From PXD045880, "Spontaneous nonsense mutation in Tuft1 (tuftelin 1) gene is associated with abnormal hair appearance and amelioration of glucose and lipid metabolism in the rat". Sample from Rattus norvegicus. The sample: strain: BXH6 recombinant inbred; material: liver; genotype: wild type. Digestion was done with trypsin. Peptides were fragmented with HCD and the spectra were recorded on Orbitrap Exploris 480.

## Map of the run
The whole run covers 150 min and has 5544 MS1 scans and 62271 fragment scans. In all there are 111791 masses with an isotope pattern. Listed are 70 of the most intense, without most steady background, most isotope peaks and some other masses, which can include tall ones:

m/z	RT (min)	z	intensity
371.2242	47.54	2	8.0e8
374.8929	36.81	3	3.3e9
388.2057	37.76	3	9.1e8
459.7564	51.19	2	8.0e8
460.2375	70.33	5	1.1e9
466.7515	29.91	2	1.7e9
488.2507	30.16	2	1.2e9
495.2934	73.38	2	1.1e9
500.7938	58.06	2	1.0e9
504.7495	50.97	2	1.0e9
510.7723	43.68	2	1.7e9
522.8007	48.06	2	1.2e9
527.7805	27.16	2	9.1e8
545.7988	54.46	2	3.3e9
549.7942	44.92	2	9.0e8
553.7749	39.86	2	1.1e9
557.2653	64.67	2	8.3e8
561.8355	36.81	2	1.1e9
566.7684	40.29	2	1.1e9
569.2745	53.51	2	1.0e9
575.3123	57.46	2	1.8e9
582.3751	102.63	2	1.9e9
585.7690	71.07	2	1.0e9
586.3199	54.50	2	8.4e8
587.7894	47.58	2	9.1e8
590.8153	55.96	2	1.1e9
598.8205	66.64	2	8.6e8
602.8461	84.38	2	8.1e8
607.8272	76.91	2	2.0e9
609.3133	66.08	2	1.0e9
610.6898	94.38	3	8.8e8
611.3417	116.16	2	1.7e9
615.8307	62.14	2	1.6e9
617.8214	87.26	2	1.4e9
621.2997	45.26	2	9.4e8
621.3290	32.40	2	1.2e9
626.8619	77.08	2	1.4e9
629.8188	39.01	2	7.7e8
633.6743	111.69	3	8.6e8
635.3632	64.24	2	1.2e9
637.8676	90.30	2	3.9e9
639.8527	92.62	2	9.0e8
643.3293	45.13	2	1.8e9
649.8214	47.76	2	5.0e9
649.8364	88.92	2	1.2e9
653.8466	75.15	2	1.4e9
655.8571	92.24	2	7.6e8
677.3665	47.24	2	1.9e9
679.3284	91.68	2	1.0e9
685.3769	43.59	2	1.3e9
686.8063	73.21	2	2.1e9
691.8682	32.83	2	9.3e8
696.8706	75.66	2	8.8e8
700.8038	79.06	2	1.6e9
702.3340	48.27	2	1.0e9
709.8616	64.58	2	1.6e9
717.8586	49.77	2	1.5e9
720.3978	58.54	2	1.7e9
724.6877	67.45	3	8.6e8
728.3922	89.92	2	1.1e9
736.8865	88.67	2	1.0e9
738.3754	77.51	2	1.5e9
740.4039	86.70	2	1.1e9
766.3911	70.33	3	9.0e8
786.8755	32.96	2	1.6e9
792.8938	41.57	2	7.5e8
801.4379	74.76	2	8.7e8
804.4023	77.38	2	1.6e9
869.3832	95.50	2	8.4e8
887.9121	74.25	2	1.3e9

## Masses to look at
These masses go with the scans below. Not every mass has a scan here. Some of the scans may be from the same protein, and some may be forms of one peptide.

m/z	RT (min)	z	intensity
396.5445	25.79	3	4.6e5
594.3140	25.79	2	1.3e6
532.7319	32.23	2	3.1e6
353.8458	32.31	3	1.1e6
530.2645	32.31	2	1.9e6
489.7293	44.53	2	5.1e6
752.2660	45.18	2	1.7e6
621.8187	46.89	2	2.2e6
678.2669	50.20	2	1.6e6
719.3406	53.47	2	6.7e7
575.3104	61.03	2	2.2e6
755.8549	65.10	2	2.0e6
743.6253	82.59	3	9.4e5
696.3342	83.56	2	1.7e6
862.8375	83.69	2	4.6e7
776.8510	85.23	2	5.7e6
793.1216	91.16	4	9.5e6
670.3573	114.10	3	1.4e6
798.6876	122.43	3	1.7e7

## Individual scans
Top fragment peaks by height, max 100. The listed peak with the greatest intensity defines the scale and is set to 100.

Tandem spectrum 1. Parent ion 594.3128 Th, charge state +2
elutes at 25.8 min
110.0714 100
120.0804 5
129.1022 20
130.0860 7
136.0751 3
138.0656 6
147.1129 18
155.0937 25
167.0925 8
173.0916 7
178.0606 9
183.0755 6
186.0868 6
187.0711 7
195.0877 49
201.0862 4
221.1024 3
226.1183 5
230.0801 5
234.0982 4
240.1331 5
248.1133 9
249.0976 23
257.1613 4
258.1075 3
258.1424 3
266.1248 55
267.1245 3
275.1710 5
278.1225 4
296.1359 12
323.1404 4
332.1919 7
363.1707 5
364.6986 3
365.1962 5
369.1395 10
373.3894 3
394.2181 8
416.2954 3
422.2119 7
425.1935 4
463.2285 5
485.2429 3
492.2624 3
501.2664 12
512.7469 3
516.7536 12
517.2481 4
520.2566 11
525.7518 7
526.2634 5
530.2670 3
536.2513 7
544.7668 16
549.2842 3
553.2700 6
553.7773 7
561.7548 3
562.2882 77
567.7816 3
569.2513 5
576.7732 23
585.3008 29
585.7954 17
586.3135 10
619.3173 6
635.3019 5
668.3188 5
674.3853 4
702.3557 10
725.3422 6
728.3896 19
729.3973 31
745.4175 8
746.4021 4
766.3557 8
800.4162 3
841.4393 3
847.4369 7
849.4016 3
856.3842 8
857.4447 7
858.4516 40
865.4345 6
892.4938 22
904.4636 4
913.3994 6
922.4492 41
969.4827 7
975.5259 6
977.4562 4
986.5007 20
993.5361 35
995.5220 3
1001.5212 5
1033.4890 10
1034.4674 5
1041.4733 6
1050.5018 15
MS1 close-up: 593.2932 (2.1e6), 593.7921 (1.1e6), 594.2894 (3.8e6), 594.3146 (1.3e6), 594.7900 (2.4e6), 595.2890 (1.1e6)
Explained peaks:
| m/z | ion |
|---|---|
| 110.0714 | imm H |
| 195.0877 | b2 |
| 993.5361 | y8 |
| 585.3008 | precursor-18^2 |
| 892.4938 | y7 |
| 129.1022 | y1-18 |
| 728.3896 | y6-17 |
| 147.1129 | y1 |
| 585.7954 | precursor-17^2 |
| 296.1359 | b3 |
| 167.0925 | a2 |
| 745.4175 | y6 |
| 130.0860 | y1-17 |
| 975.5259 | y8-18 |
| 120.0804 | imm F |
| 278.1225 | b3-18 |
| 674.3853 | y5 |
| 425.1935 | b4-18 |
| 364.6986 | y6-17^2 |
| 416.2954 | y3 |
| 512.7469 | b9-17^2 |
Candidates: {"GHTFAEELRK": "near certain"}
Source protein: Metabolism of cobalamin associated B (Mmab, A0ABK0L5G5)

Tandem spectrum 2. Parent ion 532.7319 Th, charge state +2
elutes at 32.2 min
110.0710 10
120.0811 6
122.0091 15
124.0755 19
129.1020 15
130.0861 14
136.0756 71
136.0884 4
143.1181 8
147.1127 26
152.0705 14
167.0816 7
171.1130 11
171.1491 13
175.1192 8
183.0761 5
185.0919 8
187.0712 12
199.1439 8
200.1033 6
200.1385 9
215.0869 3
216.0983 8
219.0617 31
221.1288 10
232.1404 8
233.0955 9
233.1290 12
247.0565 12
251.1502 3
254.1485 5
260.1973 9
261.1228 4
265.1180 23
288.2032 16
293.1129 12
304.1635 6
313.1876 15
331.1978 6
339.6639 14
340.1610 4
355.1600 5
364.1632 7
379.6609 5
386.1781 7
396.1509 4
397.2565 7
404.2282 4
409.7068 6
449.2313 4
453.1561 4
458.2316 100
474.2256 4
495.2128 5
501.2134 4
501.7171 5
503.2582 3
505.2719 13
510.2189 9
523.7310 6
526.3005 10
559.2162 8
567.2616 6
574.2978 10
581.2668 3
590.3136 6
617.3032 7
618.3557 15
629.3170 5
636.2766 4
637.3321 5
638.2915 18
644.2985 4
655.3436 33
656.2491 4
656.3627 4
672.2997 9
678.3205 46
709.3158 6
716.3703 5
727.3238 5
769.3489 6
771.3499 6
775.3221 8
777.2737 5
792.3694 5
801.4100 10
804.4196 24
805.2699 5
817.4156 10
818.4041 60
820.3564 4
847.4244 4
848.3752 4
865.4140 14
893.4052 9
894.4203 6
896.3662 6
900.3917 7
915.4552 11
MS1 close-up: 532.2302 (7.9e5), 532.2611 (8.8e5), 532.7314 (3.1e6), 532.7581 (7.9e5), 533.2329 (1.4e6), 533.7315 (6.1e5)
Explained peaks:
| m/z | ion |
|---|---|
| 458.2316 | y7^2 |
| 136.0756 | imm Y |
| 818.4041 | y6 |
| 655.3436 | y5 |
| 219.0617 | a2 |
| 147.1127 | y1 |
| 129.1020 | y1-18 |
| 122.0091 | a1 |
| 130.0861 | y1-17 |
| 247.0565 | b2 |
| 915.4552 | y7 |
| 526.3005 | y4 |
| 110.0710 | imm H |
| 260.1973 | y2 |
| 559.2162 | int YEEH |
| 397.2565 | y3 |
| 523.7310 | precursor-18^2 |
| 409.7068 | y6^2 |
| 769.3489 | int PYEEHI |
| 637.3321 | y5-18 |
| 805.2699 | b6 |
| 777.2737 | a6 |
| 396.1509 | int EEH |
| 449.2313 | y7-18^2 |
Candidates: {"C[+45.9877]PYEEHIK": "near certain"}
Source protein: Albumin (Alb, P02770)
Looks chimeric with: EMGELTQTR [z=2] - y1 175.1192, y3 404.2282, y4 505.2719, y5 618.3557, y7 804.4196

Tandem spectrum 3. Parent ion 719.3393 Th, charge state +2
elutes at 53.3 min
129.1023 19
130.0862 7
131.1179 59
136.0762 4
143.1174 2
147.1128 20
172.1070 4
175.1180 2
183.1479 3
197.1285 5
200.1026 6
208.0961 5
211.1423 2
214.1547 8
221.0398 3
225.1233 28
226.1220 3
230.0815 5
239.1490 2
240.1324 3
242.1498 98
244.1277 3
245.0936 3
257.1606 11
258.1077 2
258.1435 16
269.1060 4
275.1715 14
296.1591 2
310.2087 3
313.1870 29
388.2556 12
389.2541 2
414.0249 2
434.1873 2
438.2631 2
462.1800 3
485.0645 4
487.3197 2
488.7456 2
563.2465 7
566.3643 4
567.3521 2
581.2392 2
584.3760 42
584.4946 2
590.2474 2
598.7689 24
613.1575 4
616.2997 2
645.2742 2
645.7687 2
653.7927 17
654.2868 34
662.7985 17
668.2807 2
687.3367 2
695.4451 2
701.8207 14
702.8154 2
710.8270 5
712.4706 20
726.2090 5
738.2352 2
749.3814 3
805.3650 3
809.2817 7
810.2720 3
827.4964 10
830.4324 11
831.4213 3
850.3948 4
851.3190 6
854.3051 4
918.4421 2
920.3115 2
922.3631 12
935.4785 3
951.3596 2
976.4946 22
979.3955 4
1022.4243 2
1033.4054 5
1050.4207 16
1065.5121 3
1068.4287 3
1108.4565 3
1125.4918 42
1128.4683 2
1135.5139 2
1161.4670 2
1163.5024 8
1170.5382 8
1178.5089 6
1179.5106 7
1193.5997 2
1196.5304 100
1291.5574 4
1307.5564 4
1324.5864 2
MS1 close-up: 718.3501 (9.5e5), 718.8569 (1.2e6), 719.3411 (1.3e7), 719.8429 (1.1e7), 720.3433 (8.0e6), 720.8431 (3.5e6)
Explained peaks:
| m/z | ion |
|---|---|
| 1196.5304 | y10 |
| 242.1498 | b2 |
| 584.3760 | y5 |
| 1125.4918 | y9 |
| 654.2868 | y11-17^2 |
| 313.1870 | b3 |
| 225.1233 | b2-17 |
| 598.7689 | y10^2 |
| 976.4946 | y8 |
| 147.1128 | y1 |
| 712.4706 | y6 |
| 129.1023 | y1-18 |
| 662.7985 | y11^2 |
| 653.7927 | y11-18^2 |
| 1050.4207 | b9 |
| 258.1435 | y2-17 |
| 275.1715 | y2 |
| 388.2556 | y3 |
| 257.1606 | y2-18 |
| 827.4964 | y7 |
| 1163.5024 | b10 |
| 214.1547 | a2 |
| 130.0862 | y1-17 |
| 563.2465 | y9^2 |
| 1179.5106 | y10-17 |
| 1178.5089 | y10-18 |
| 200.1026 | int QA |
| 197.1285 | int PV |
| 726.2090 | b6 |
| 1033.4054 | b9-17 |
| 710.8270 | precursor-17^2 |
| 1291.5574 | b11 |
| 1307.5564 | y11-17 |
| 854.3051 | b7 |
| 485.0645 | int AC[+45.9877]C[+45.9877]D |
| 172.1070 | int QA-28 |
| 244.1277 | int DK |
| 1108.4565 | y9-17 |
| 462.1800 | b4 |
| 221.0398 | int AC[+45.9877] |
| 567.3521 | y5-17 |
| 590.2474 | y10-17^2 |
| 487.3197 | y4 |
| 1022.4243 | a9 |
| 296.1591 | b3-17 |
| 1324.5864 | y11 |
| 434.1873 | a4 |
| 695.4451 | y6-17 |
| 414.0249 | int C[+45.9877]C[+45.9877]D |
| 488.7456 | y8^2 |
| 1135.5139 | a10 |
| 951.3596 | b8 |
Candidates: {"LQAC[+45.9877]C[+45.9877]DKPVLQK": "near certain"}
Source protein: Albumin (Alb, P02770)

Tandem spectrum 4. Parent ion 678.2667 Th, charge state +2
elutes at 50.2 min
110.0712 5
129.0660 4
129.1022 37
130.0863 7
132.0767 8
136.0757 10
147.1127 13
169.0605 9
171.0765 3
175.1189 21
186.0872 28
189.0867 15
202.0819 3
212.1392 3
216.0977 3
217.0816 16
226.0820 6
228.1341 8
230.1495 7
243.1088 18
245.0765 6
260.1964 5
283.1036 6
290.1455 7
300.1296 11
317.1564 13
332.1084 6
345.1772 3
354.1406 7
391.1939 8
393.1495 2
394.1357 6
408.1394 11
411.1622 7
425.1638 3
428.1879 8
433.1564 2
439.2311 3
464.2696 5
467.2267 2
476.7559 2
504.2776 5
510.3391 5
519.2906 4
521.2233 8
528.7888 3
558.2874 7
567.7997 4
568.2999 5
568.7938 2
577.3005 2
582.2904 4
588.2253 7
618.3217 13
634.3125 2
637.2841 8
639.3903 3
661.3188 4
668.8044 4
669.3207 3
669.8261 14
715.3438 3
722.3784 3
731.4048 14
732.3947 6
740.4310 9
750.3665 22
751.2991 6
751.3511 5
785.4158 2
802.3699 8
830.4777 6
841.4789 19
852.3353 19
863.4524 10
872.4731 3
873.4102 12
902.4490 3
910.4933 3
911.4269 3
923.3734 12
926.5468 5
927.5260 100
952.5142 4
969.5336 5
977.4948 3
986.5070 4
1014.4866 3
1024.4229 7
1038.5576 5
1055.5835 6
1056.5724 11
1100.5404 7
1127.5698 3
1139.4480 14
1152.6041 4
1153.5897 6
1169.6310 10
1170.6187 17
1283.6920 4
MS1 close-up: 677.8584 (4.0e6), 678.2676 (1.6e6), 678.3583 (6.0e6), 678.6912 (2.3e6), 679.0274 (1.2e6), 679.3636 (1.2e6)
Explained peaks:
| m/z | ion |
|---|---|
| 175.1189 | y1 |
| 852.3353 | y6 |
| 217.0816 | b2 |
| 189.0867 | a2 |
| 1139.4480 | y9 |
| 923.3734 | y7 |
| 408.1394 | y3-17 |
| 136.0757 | imm Y |
| 1024.4229 | y8 |
| 588.2253 | y4 |
| 332.1084 | b3 |
| 425.1638 | y3 |
| 433.1564 | b4 |
Candidates: {"SEDTATYYC[+45.9877]TR": "near certain"}
Source protein: a variant or close relative of LOC367586 protein (LOC367586, Q5M7V3)

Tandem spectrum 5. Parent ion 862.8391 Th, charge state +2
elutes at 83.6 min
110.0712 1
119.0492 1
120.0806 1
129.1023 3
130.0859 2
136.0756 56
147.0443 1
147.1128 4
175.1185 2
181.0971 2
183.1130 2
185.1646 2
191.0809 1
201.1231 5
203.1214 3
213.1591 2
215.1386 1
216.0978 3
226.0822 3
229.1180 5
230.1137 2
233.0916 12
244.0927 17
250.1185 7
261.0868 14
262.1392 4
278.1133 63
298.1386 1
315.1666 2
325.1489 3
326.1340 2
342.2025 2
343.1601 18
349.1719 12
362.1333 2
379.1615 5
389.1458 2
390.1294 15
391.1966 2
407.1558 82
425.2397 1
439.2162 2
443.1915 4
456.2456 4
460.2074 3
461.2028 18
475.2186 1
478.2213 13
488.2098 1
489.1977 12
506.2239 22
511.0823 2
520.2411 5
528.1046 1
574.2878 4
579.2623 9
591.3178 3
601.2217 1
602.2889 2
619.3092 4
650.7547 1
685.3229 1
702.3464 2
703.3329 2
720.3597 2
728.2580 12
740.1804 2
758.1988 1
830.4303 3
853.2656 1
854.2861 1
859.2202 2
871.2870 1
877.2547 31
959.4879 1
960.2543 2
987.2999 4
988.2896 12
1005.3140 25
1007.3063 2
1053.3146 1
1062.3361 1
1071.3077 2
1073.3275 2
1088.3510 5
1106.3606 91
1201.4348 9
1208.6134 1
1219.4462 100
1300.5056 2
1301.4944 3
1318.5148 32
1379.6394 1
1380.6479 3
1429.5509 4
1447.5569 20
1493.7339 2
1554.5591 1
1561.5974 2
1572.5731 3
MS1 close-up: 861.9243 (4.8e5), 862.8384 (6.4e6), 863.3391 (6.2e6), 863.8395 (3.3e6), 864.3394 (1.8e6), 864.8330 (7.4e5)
Explained peaks:
| m/z | ion |
|---|---|
| 1219.4462 | y10 |
| 1106.3606 | y9 |
| 407.1558 | b3 |
| 278.1133 | b2 |
| 136.0756 | imm Y |
| 1318.5148 | y11 |
| 877.2547 | y7 |
| 1005.3140 | y8 |
| 506.2239 | b4 |
| 1447.5569 | y12 |
| 343.1601 | int NEV |
| 244.0927 | int NE |
| 390.1294 | b3-17 |
| 261.0868 | b2-17 |
| 349.1719 | y3 |
| 728.2580 | y6 |
| 988.2896 | y8-17 |
| 489.1977 | b4-17 |
| 579.2623 | y5 |
| 1201.4348 | y10-18 |
| 250.1185 | a2 |
| 1088.3510 | y9-18 |
| 229.1180 | int EV |
| 379.1615 | a3 |
| 201.1231 | int EV-28 |
| 456.2456 | int NEVL |
| 147.1128 | y1 |
| 987.2999 | y8-18 |
| 619.3092 | b5 |
| 1429.5509 | y12-18 |
| 262.1392 | y2 |
| 129.1023 | y1-18 |
| 591.3178 | a5 |
| 226.0822 | int NE-18 |
| 325.1489 | int NEV-18 |
| 460.2074 | y4-18 |
| 216.0978 | int NE-28 |
| 1301.4944 | y11-17 |
| 230.1137 | int TQ |
| 1300.5056 | y11-18 |
| 1561.5974 | y13 |
| 389.1458 | b3-18 |
| 213.1591 | int VL |
| 720.3597 | b6 |
| 342.2025 | int EVL |
| 185.1646 | int VL-28 |
| 130.0859 | y1-17 |
| 703.3329 | b6-17 |
| 702.3464 | b6-18 |
| 488.2098 | b4-18 |
| 215.1386 | int LT |
| 528.1046 | int TQC[+45.9877]C[+45.9877] |
| 601.2217 | y10-18^2 |
| 650.7547 | y11-18^2 |
Candidates: {"YNEVLTQC[+45.9877]C[+45.9877]TESDK": "near certain"}
Source protein: Albumin (Alb, P02770)

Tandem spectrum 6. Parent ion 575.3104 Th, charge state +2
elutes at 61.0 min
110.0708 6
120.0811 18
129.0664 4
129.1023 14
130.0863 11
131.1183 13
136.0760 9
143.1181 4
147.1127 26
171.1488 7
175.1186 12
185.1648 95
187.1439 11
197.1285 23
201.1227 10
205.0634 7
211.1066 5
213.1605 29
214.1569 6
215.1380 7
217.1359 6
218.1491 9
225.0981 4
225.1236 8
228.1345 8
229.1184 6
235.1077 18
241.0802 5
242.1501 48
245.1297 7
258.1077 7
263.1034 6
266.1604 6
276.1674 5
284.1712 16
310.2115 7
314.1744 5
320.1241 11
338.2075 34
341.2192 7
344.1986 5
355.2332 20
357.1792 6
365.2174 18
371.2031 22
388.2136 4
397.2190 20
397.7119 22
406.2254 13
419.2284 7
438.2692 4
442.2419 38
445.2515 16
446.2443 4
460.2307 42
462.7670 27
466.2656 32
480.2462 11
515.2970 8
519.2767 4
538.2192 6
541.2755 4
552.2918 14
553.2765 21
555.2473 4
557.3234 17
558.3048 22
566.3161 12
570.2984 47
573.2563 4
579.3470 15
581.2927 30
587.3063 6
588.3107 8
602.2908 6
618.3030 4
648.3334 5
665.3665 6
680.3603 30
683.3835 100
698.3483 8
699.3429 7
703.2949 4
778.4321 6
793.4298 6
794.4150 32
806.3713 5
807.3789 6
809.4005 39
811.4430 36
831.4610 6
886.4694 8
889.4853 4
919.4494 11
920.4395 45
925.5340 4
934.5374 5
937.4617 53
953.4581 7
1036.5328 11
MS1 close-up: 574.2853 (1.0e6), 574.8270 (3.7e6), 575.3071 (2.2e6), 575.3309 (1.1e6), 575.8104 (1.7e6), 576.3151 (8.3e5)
Explained peaks:
| m/z | ion |
|---|---|
| 185.1648 | a2 |
| 937.4617 | y8 |
| 920.4395 | y8-17 |
| 460.2307 | y8-18^2 |
| 809.4005 | y7 |
| 581.2927 | y5 |
| 680.3603 | y6 |
| 213.1605 | b2 |
| 147.1127 | y1 |
| 120.0811 | imm F |
| 365.2174 | y3 |
| 129.1023 | y1-18 |
| 480.2462 | y4 |
| 919.4494 | y8-18 |
| 130.0863 | y1-17 |
| 1036.5328 | y9 |
| 201.1227 | y2-17 |
| 218.1491 | y2 |
| 341.2192 | b3 |
| 357.1792 | int VQE |
Candidates: {"LVQEVTDFAK": "near certain"}
Source protein: Albumin (Alb, P02770)

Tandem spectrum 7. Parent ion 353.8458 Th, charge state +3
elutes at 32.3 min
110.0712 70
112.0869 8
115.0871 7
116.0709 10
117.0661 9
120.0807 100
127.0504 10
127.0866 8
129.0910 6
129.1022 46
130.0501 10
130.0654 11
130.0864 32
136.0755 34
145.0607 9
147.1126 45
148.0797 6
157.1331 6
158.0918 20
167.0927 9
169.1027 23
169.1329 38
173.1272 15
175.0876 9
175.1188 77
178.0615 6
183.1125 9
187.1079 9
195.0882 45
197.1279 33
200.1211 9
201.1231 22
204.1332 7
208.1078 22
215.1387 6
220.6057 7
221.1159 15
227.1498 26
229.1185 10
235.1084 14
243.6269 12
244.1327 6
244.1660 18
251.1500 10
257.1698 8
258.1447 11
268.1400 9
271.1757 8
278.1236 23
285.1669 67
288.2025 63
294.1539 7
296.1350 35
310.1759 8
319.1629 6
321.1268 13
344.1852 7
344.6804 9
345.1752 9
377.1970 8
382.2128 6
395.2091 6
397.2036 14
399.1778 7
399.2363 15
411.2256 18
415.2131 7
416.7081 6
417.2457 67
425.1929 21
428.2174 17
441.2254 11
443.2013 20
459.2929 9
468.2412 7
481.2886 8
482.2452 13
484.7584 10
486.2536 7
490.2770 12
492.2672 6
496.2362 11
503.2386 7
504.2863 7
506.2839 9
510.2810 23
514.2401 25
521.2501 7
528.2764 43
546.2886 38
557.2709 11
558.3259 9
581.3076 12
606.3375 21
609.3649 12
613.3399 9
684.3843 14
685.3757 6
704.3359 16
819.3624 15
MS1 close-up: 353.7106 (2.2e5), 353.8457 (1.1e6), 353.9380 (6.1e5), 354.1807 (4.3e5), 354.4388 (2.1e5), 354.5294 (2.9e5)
Compared with scan 1, the neutral mass is about 128.10 Da lighter. Shared peaks include that scan's b2 and b3. Moved by the same mass: that scan's y3 to 288.2025 (y2 here), y5 to 546.2886 (y4 here).
Explained peaks:
| m/z | ion |
|---|---|
| 120.0807 | imm F |
| 175.1188 | y1 |
| 110.0712 | imm H |
| 417.2457 | y3 |
| 288.2025 | y2 |
| 195.0882 | b2 |
| 528.2764 | y4-18 |
| 546.2886 | y4 |
| 296.1350 | b3 |
| 514.2401 | b5 |
| 278.1236 | b3-18 |
| 425.1929 | b4-18 |
| 443.2013 | b4 |
| 158.0918 | y1-17 |
| 399.2363 | y3-18 |
| 268.1400 | a3 |
| 200.1211 | y3-18^2 |
| 167.0927 | a2 |
| 112.0869 | imm R-17 |
| 271.1757 | y2-17 |
Candidates: {"GHTFAEELR": "near certain"}
Source protein: Metabolism of cobalamin associated B (Mmab, A0ABK0L5G5)

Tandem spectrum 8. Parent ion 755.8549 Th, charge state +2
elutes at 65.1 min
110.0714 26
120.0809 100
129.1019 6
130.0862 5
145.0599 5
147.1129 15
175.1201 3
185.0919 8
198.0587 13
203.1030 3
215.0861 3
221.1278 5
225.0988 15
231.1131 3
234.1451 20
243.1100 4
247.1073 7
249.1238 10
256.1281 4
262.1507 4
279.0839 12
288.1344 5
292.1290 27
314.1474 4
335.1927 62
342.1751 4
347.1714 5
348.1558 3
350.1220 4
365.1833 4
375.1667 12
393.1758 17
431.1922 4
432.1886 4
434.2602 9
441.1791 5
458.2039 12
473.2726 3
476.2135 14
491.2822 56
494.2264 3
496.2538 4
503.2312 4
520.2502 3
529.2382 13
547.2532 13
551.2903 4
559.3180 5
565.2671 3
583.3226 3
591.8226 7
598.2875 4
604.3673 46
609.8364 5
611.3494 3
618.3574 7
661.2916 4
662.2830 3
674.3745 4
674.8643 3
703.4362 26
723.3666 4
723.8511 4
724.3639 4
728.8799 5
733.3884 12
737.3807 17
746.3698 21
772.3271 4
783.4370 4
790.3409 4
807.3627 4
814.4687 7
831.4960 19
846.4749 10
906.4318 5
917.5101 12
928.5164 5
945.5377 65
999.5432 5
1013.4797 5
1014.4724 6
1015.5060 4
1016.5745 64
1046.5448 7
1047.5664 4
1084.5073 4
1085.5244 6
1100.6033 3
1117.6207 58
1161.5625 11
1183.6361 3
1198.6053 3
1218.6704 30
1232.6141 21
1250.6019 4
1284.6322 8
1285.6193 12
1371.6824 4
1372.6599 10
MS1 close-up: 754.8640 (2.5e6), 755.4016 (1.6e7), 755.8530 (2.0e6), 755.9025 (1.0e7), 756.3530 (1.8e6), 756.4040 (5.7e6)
Explained peaks:
| m/z | ion |
|---|---|
| 1232.6141 | y12 |
| 733.3884 | y7 |
| 917.5101 | y9 |
| 279.0839 | b2 |
| 1161.5625 | y11 |
| 846.4749 | y8 |
| 618.3574 | y6 |
| 1046.5448 | y10 |
| 350.1220 | b3 |
| 262.1507 | y2 |
| 723.8511 | precursor-64^2 |
| 175.1201 | y1 |
| 215.0861 | b2-64 |
Candidates: {"MM[+15.9949]ADEALDSGLVSR": "likely", "M[+15.9949]MADEALDSGLVSR": "long shot"}
Positional isomers that this scan does not fully resolve.
Source protein: Delta(3,5)-Delta(2,4)-dienoyl-CoA isomerase, mitochondrial (Ech1, Q62651)

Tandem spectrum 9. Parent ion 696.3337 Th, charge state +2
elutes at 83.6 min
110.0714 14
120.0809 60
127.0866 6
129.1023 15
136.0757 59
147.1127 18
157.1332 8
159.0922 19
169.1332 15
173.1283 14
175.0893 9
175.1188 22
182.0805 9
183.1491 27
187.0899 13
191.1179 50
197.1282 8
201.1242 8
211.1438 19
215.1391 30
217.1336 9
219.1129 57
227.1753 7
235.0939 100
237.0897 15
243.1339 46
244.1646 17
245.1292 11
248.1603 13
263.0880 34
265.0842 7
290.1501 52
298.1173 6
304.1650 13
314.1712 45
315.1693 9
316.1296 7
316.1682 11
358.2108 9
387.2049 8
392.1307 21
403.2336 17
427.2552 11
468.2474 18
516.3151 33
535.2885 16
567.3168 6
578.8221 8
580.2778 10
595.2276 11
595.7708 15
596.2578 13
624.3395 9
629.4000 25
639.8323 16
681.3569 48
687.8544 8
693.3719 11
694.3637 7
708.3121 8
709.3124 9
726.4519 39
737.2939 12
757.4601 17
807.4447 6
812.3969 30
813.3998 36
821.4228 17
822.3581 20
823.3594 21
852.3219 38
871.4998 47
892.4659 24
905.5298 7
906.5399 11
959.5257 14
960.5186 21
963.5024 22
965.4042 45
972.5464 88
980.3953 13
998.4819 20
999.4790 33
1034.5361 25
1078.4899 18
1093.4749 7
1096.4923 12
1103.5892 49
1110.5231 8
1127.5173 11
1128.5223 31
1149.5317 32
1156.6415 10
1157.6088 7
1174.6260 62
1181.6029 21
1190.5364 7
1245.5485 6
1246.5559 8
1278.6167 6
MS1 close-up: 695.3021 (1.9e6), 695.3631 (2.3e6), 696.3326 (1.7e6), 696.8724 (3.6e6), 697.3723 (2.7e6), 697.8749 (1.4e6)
Explained peaks:
| m/z | ion |
|---|---|
| 243.1339 | b2 |
| 965.4042 | y8 |
| 314.1712 | b3 |
| 852.3219 | y7 |
| 1149.5317 | y10 |
| 215.1391 | a2 |
| 1078.4899 | y9 |
| 147.1127 | y1 |
| 244.1646 | y2 |
| 129.1023 | y1-18 |
| 737.2939 | y6 |
| 427.2552 | b4 |
| 358.2108 | y3 |
| 1246.5559 | b11 M+1 |
| 1245.5485 | b11 |
Candidates: {"LEALLDEC[+45.9877]TNPK": "near certain"}
Source protein: Divergent protein kinase domain 2A (Dipk2a, A0A0G2K1M5)
Looks chimeric with: C[+45.9877]IEWMGGVGYTK [z=2] - y2 248.1603, b2 263.0880, b3 392.1307, y4 468.2474, y5 567.3168, y6 624.3395, y7 681.3569, y8 812.3969, y9 998.4819, y10 1127.5173

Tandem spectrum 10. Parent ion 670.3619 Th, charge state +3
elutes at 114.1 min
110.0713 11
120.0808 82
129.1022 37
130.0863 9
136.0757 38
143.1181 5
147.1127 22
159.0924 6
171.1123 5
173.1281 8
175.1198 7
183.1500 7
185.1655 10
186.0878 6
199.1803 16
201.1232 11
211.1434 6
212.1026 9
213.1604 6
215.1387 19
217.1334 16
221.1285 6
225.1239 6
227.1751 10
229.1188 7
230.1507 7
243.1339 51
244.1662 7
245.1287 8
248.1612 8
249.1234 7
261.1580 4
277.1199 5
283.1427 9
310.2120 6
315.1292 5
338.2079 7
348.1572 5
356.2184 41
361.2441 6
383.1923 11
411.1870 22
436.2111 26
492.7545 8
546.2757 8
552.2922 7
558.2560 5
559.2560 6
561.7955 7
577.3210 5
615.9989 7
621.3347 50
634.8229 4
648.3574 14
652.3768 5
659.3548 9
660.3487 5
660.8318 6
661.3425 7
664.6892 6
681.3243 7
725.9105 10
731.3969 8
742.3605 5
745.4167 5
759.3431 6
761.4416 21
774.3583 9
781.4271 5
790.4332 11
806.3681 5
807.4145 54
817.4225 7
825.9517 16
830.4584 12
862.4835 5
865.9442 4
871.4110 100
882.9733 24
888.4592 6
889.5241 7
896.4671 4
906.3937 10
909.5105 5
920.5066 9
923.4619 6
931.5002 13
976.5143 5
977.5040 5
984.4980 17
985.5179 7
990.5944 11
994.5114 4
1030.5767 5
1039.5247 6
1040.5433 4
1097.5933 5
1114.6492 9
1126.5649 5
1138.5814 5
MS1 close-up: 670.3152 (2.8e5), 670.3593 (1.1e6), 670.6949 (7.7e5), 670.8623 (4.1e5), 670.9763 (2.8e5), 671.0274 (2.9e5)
Explained peaks:
| m/z | ion |
|---|---|
| 120.0808 | imm F |
| 621.3347 | y17^3 |
| 129.1022 | y1-18 |
| 882.9733 | y16^2 |
| 147.1127 | y1 |
| 761.4416 | y7 |
| 825.9517 | y15^2 |
| 217.1334 | a2 |
| 648.3574 | y6 |
| 931.5002 | y17^2 |
| 790.4332 | y14^2 |
| 906.3937 | b8 |
| 725.9105 | y13^2 |
| 130.0863 | y1-17 |
| 283.1427 | int PNA |
| 248.1612 | y2 |
| 245.1287 | b2 |
| 230.1507 | y2-18 |
| 759.3431 | b7-18 |
| 559.2560 | b5 |
| 923.4619 | b17-17^2 |
| 361.2441 | y3 |
| 664.6892 | precursor-17^3 |
| 577.3210 | y5 |
| 652.3768 | y12^2 |
| 315.1292 | int NAE |
| 781.4271 | y14-18^2 |
| 348.1572 | int AEF |
Candidates: {"FPNAEFAEITKLATDLTK": "near certain"}
Source protein: a variant or close relative of Albumin (Alb, P02770)

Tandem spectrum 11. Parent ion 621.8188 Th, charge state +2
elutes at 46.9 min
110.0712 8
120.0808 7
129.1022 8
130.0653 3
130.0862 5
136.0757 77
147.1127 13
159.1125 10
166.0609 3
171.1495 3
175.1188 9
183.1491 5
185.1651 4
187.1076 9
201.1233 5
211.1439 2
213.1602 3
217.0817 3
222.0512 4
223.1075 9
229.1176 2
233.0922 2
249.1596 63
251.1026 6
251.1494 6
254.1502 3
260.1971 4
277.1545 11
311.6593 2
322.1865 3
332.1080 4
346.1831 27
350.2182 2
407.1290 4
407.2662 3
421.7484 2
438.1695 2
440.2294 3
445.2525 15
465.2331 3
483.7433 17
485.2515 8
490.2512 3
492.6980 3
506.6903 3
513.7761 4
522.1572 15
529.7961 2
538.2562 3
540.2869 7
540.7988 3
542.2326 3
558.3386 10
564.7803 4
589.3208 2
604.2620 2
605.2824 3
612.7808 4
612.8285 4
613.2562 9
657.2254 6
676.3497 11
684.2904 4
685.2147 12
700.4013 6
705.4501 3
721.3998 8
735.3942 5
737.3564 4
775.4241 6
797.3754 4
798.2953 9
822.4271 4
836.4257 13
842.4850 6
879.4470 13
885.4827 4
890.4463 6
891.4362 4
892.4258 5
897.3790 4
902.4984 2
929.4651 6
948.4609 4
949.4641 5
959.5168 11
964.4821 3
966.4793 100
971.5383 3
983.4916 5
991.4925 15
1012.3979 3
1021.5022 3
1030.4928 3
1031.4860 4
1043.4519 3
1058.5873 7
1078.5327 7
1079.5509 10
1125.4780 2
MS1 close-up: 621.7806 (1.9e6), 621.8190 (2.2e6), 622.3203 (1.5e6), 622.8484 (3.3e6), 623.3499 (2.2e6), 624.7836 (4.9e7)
Explained peaks:
| m/z | ion |
|---|---|
| 966.4793 | y8 |
| 136.0757 | imm Y |
| 249.1596 | a2 |
| 483.7433 | y8^2 |
| 879.4470 | y7 |
| 277.1545 | b2 |
| 175.1188 | y1 |
| 485.2515 | y3 |
| 110.0712 | imm H |
| 540.2869 | y9^2 |
| 120.0808 | imm F |
| 251.1494 | int IH |
| 201.1233 | int IS |
| 735.3942 | y5 |
| 822.4271 | y6 |
| 948.4609 | y8-18 |
| 440.2294 | y7^2 |
| 322.1865 | y2 |
| 605.2824 | y4-17 |
Candidates: {"YISGSIHYFR": "very likely"}
Source protein: Beta-galactosidase (Glb1, A6I3N5)
Looks chimeric with: YSTDVSVDEVK [z=2] - y1 147.1127, b2 251.1026, y4 490.2512, y5 589.3208, y6 676.3497, y7 775.4241, y8 890.4463, y9 991.4925, y10 1078.5327

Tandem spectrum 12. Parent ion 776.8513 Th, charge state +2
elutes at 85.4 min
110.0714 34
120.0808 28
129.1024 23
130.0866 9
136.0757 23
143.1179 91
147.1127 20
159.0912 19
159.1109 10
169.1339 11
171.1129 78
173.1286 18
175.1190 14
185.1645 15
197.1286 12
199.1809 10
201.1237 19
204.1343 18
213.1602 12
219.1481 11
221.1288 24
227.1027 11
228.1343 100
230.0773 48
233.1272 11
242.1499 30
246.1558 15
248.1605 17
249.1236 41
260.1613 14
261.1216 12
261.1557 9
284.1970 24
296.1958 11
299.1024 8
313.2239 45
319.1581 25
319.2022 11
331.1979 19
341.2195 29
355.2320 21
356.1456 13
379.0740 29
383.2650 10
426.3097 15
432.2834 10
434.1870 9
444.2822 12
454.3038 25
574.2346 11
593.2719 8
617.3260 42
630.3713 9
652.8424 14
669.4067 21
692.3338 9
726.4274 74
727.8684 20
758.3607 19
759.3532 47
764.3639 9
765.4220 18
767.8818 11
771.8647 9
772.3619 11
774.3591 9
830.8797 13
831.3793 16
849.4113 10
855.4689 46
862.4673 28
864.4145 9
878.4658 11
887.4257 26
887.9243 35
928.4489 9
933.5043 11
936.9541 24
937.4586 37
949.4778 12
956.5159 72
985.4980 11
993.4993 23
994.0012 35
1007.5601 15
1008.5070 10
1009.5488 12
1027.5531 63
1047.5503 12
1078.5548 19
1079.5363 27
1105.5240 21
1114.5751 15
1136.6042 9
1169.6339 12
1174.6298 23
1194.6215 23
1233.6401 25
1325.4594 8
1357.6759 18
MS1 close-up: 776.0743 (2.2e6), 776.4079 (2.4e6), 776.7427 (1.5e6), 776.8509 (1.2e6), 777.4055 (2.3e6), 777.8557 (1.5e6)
Explained peaks:
| m/z | ion |
|---|---|
| 726.4274 | y7 |
| 956.5159 | y9 |
| 1027.5531 | y10 |
| 230.0773 | b2 |
| 855.4689 | y8 |
| 379.0740 | b3 |
| 120.0808 | imm F |
| 284.1970 | int LVA |
| 1174.6298 | y11 |
| 669.4067 | y6 |
| 246.1558 | y2 |
| 175.1190 | y1 |
| 1009.5488 | y10-18 |
Candidates: {"DNC[+45.9877]FATEGPNLVAR": "near certain"}
Source protein: Albumin (Alb, P02770)

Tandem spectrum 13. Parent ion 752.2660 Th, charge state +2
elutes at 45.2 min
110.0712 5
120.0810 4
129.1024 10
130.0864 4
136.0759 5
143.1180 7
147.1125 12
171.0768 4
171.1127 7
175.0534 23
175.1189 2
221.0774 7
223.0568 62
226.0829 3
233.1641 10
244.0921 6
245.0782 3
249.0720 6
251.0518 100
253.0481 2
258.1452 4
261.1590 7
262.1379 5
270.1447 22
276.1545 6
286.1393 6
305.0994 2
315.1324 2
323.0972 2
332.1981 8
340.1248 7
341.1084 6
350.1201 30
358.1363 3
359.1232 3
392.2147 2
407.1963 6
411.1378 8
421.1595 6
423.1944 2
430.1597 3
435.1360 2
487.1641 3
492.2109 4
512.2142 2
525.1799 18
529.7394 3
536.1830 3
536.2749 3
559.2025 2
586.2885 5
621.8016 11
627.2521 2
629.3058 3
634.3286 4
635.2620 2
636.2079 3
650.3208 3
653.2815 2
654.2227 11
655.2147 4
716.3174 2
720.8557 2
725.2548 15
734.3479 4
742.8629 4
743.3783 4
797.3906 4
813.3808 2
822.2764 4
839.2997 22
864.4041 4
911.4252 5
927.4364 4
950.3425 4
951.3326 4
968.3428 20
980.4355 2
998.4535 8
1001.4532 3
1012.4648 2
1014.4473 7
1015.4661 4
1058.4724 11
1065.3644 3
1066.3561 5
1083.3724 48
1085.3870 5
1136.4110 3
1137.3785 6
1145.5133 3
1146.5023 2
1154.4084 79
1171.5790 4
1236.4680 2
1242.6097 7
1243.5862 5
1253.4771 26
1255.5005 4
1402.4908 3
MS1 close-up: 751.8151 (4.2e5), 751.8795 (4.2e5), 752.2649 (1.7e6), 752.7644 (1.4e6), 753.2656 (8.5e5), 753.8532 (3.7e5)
Explained peaks:
| m/z | ion |
|---|---|
| 251.0518 | b2 |
| 1154.4084 | y10 |
| 223.0568 | a2 |
| 1083.3724 | y9 |
| 350.1201 | b3 |
| 1253.4771 | y11 |
| 839.2997 | y7 |
| 968.3428 | y8 |
| 525.1799 | y4 |
| 725.2548 | y6 |
| 147.1125 | y1 |
| 654.2227 | y5 |
| 129.1024 | y1-18 |
| 411.1378 | y3 |
| 221.0774 | int C[+45.9877]V-28 |
| 143.1180 | int VA-28 |
| 171.1127 | int VA |
| 1137.3785 | y10-17 |
| 244.0921 | int EN |
| 286.1393 | int VAD |
| 249.0720 | int C[+45.9877]V |
| 421.1595 | b4 |
| 262.1379 | y2 |
| 1066.3561 | y9-17 |
| 130.0864 | y1-17 |
| 950.3425 | y8-18 |
| 822.2764 | y7-17 |
| 1136.4110 | y10-18 |
| 226.0829 | int EN-18 |
| 245.0782 | int DE |
| 1402.4908 | y12 |
| 636.2079 | y5-18 |
| 536.1830 | b5 |
| 1065.3644 | y9-18 |
| 430.1597 | int ADEN |
| 315.1324 | int ENA |
| 435.1360 | int C[+45.9877]VAD |
Candidates: {"TC[+45.9877]VADENAENC[+45.9877]DK": "near certain"}
Source protein: Albumin (Alb, P02770)

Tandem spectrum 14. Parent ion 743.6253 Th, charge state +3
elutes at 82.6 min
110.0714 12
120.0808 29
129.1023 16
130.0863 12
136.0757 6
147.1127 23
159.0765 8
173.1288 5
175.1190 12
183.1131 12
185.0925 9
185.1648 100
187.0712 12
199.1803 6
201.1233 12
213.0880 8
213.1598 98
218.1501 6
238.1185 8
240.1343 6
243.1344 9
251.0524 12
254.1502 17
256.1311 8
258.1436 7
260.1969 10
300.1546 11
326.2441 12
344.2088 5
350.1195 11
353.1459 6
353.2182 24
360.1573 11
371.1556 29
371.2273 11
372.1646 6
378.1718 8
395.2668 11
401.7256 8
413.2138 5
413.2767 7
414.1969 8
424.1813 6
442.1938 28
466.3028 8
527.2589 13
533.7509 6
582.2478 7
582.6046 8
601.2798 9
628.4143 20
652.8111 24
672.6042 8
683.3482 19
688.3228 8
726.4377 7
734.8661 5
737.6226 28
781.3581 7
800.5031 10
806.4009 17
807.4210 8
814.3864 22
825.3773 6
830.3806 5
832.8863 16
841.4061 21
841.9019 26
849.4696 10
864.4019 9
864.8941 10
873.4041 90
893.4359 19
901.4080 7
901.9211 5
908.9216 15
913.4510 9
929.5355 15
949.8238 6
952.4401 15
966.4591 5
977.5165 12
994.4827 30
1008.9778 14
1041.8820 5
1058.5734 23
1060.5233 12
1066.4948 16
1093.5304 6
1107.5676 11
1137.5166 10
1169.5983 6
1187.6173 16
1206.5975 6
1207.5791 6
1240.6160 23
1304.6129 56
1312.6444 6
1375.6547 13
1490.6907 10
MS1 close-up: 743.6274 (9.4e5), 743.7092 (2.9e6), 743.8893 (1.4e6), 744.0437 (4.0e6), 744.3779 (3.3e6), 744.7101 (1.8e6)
Explained peaks:
| m/z | ion |
|---|---|
| 737.6226 | precursor-18^3 |
| 147.1127 | y1 |
| 129.1023 | y1-18 |
| 832.8863 | y15^2 |
| 251.0524 | a2 |
| 201.1233 | y2-17 |
| 130.0863 | y1-17 |
| 110.0714 | imm H |
| 1137.5166 | y10 |
| 601.2798 | y16^3 |
| 401.7256 | y7^2 |
| 901.4080 | y16^2 |
| 218.1501 | y2 |
| 949.8238 | b16^2 |
| 1041.8820 | b18^2 |
| 344.2088 | y6^2 |
Candidates: {"EC[+45.9877]C[+45.9877]HGDLLEC[+45.9877]ADDRAELAK": "very likely"}
Source protein: Albumin (Alb, P02770)

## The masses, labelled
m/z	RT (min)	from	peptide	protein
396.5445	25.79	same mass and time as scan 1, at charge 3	GHTFAEELRK	Mmab
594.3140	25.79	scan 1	GHTFAEELRK	Mmab
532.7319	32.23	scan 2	C[+45.9877]PYEEHIK	Alb
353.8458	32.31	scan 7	GHTFAEELR	Mmab
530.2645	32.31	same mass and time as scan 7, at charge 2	GHTFAEELR	Mmab
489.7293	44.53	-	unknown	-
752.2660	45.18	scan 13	TC[+45.9877]VADENAENC[+45.9877]DK	Alb
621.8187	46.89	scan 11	YISGSIHYFR	Glb1
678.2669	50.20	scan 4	SEDTATYYC[+45.9877]TR	a variant or close relative of LOC367586 protein (Q5M7V3)
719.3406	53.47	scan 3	LQAC[+45.9877]C[+45.9877]DKPVLQK	Alb
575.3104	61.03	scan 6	LVQEVTDFAK	Alb
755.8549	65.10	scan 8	MM[+15.9949]ADEALDSGLVSR (site uncertain)	Ech1
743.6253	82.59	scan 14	EC[+45.9877]C[+45.9877]HGDLLEC[+45.9877]ADDRAELAK	Alb
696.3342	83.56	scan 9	LEALLDEC[+45.9877]TNPK	Dipk2a
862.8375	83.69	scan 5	YNEVLTQC[+45.9877]C[+45.9877]TESDK	Alb
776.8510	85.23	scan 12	DNC[+45.9877]FATEGPNLVAR	Alb
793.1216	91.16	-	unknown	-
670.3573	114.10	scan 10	FPNAEFAEITKLATDLTK	a variant or close relative of Alb
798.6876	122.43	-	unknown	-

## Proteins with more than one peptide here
- Scans 1 and 7: 2 peptides of Metabolism of cobalamin associated B (Mmab, A0ABK0L5G5). These scans cover residues 101-110 of its 259 residues.
- Scans 2, 3, 5, 6, 10, 12, 13 and 14: 8 peptides of Albumin (Alb, P02770) or of its close relatives.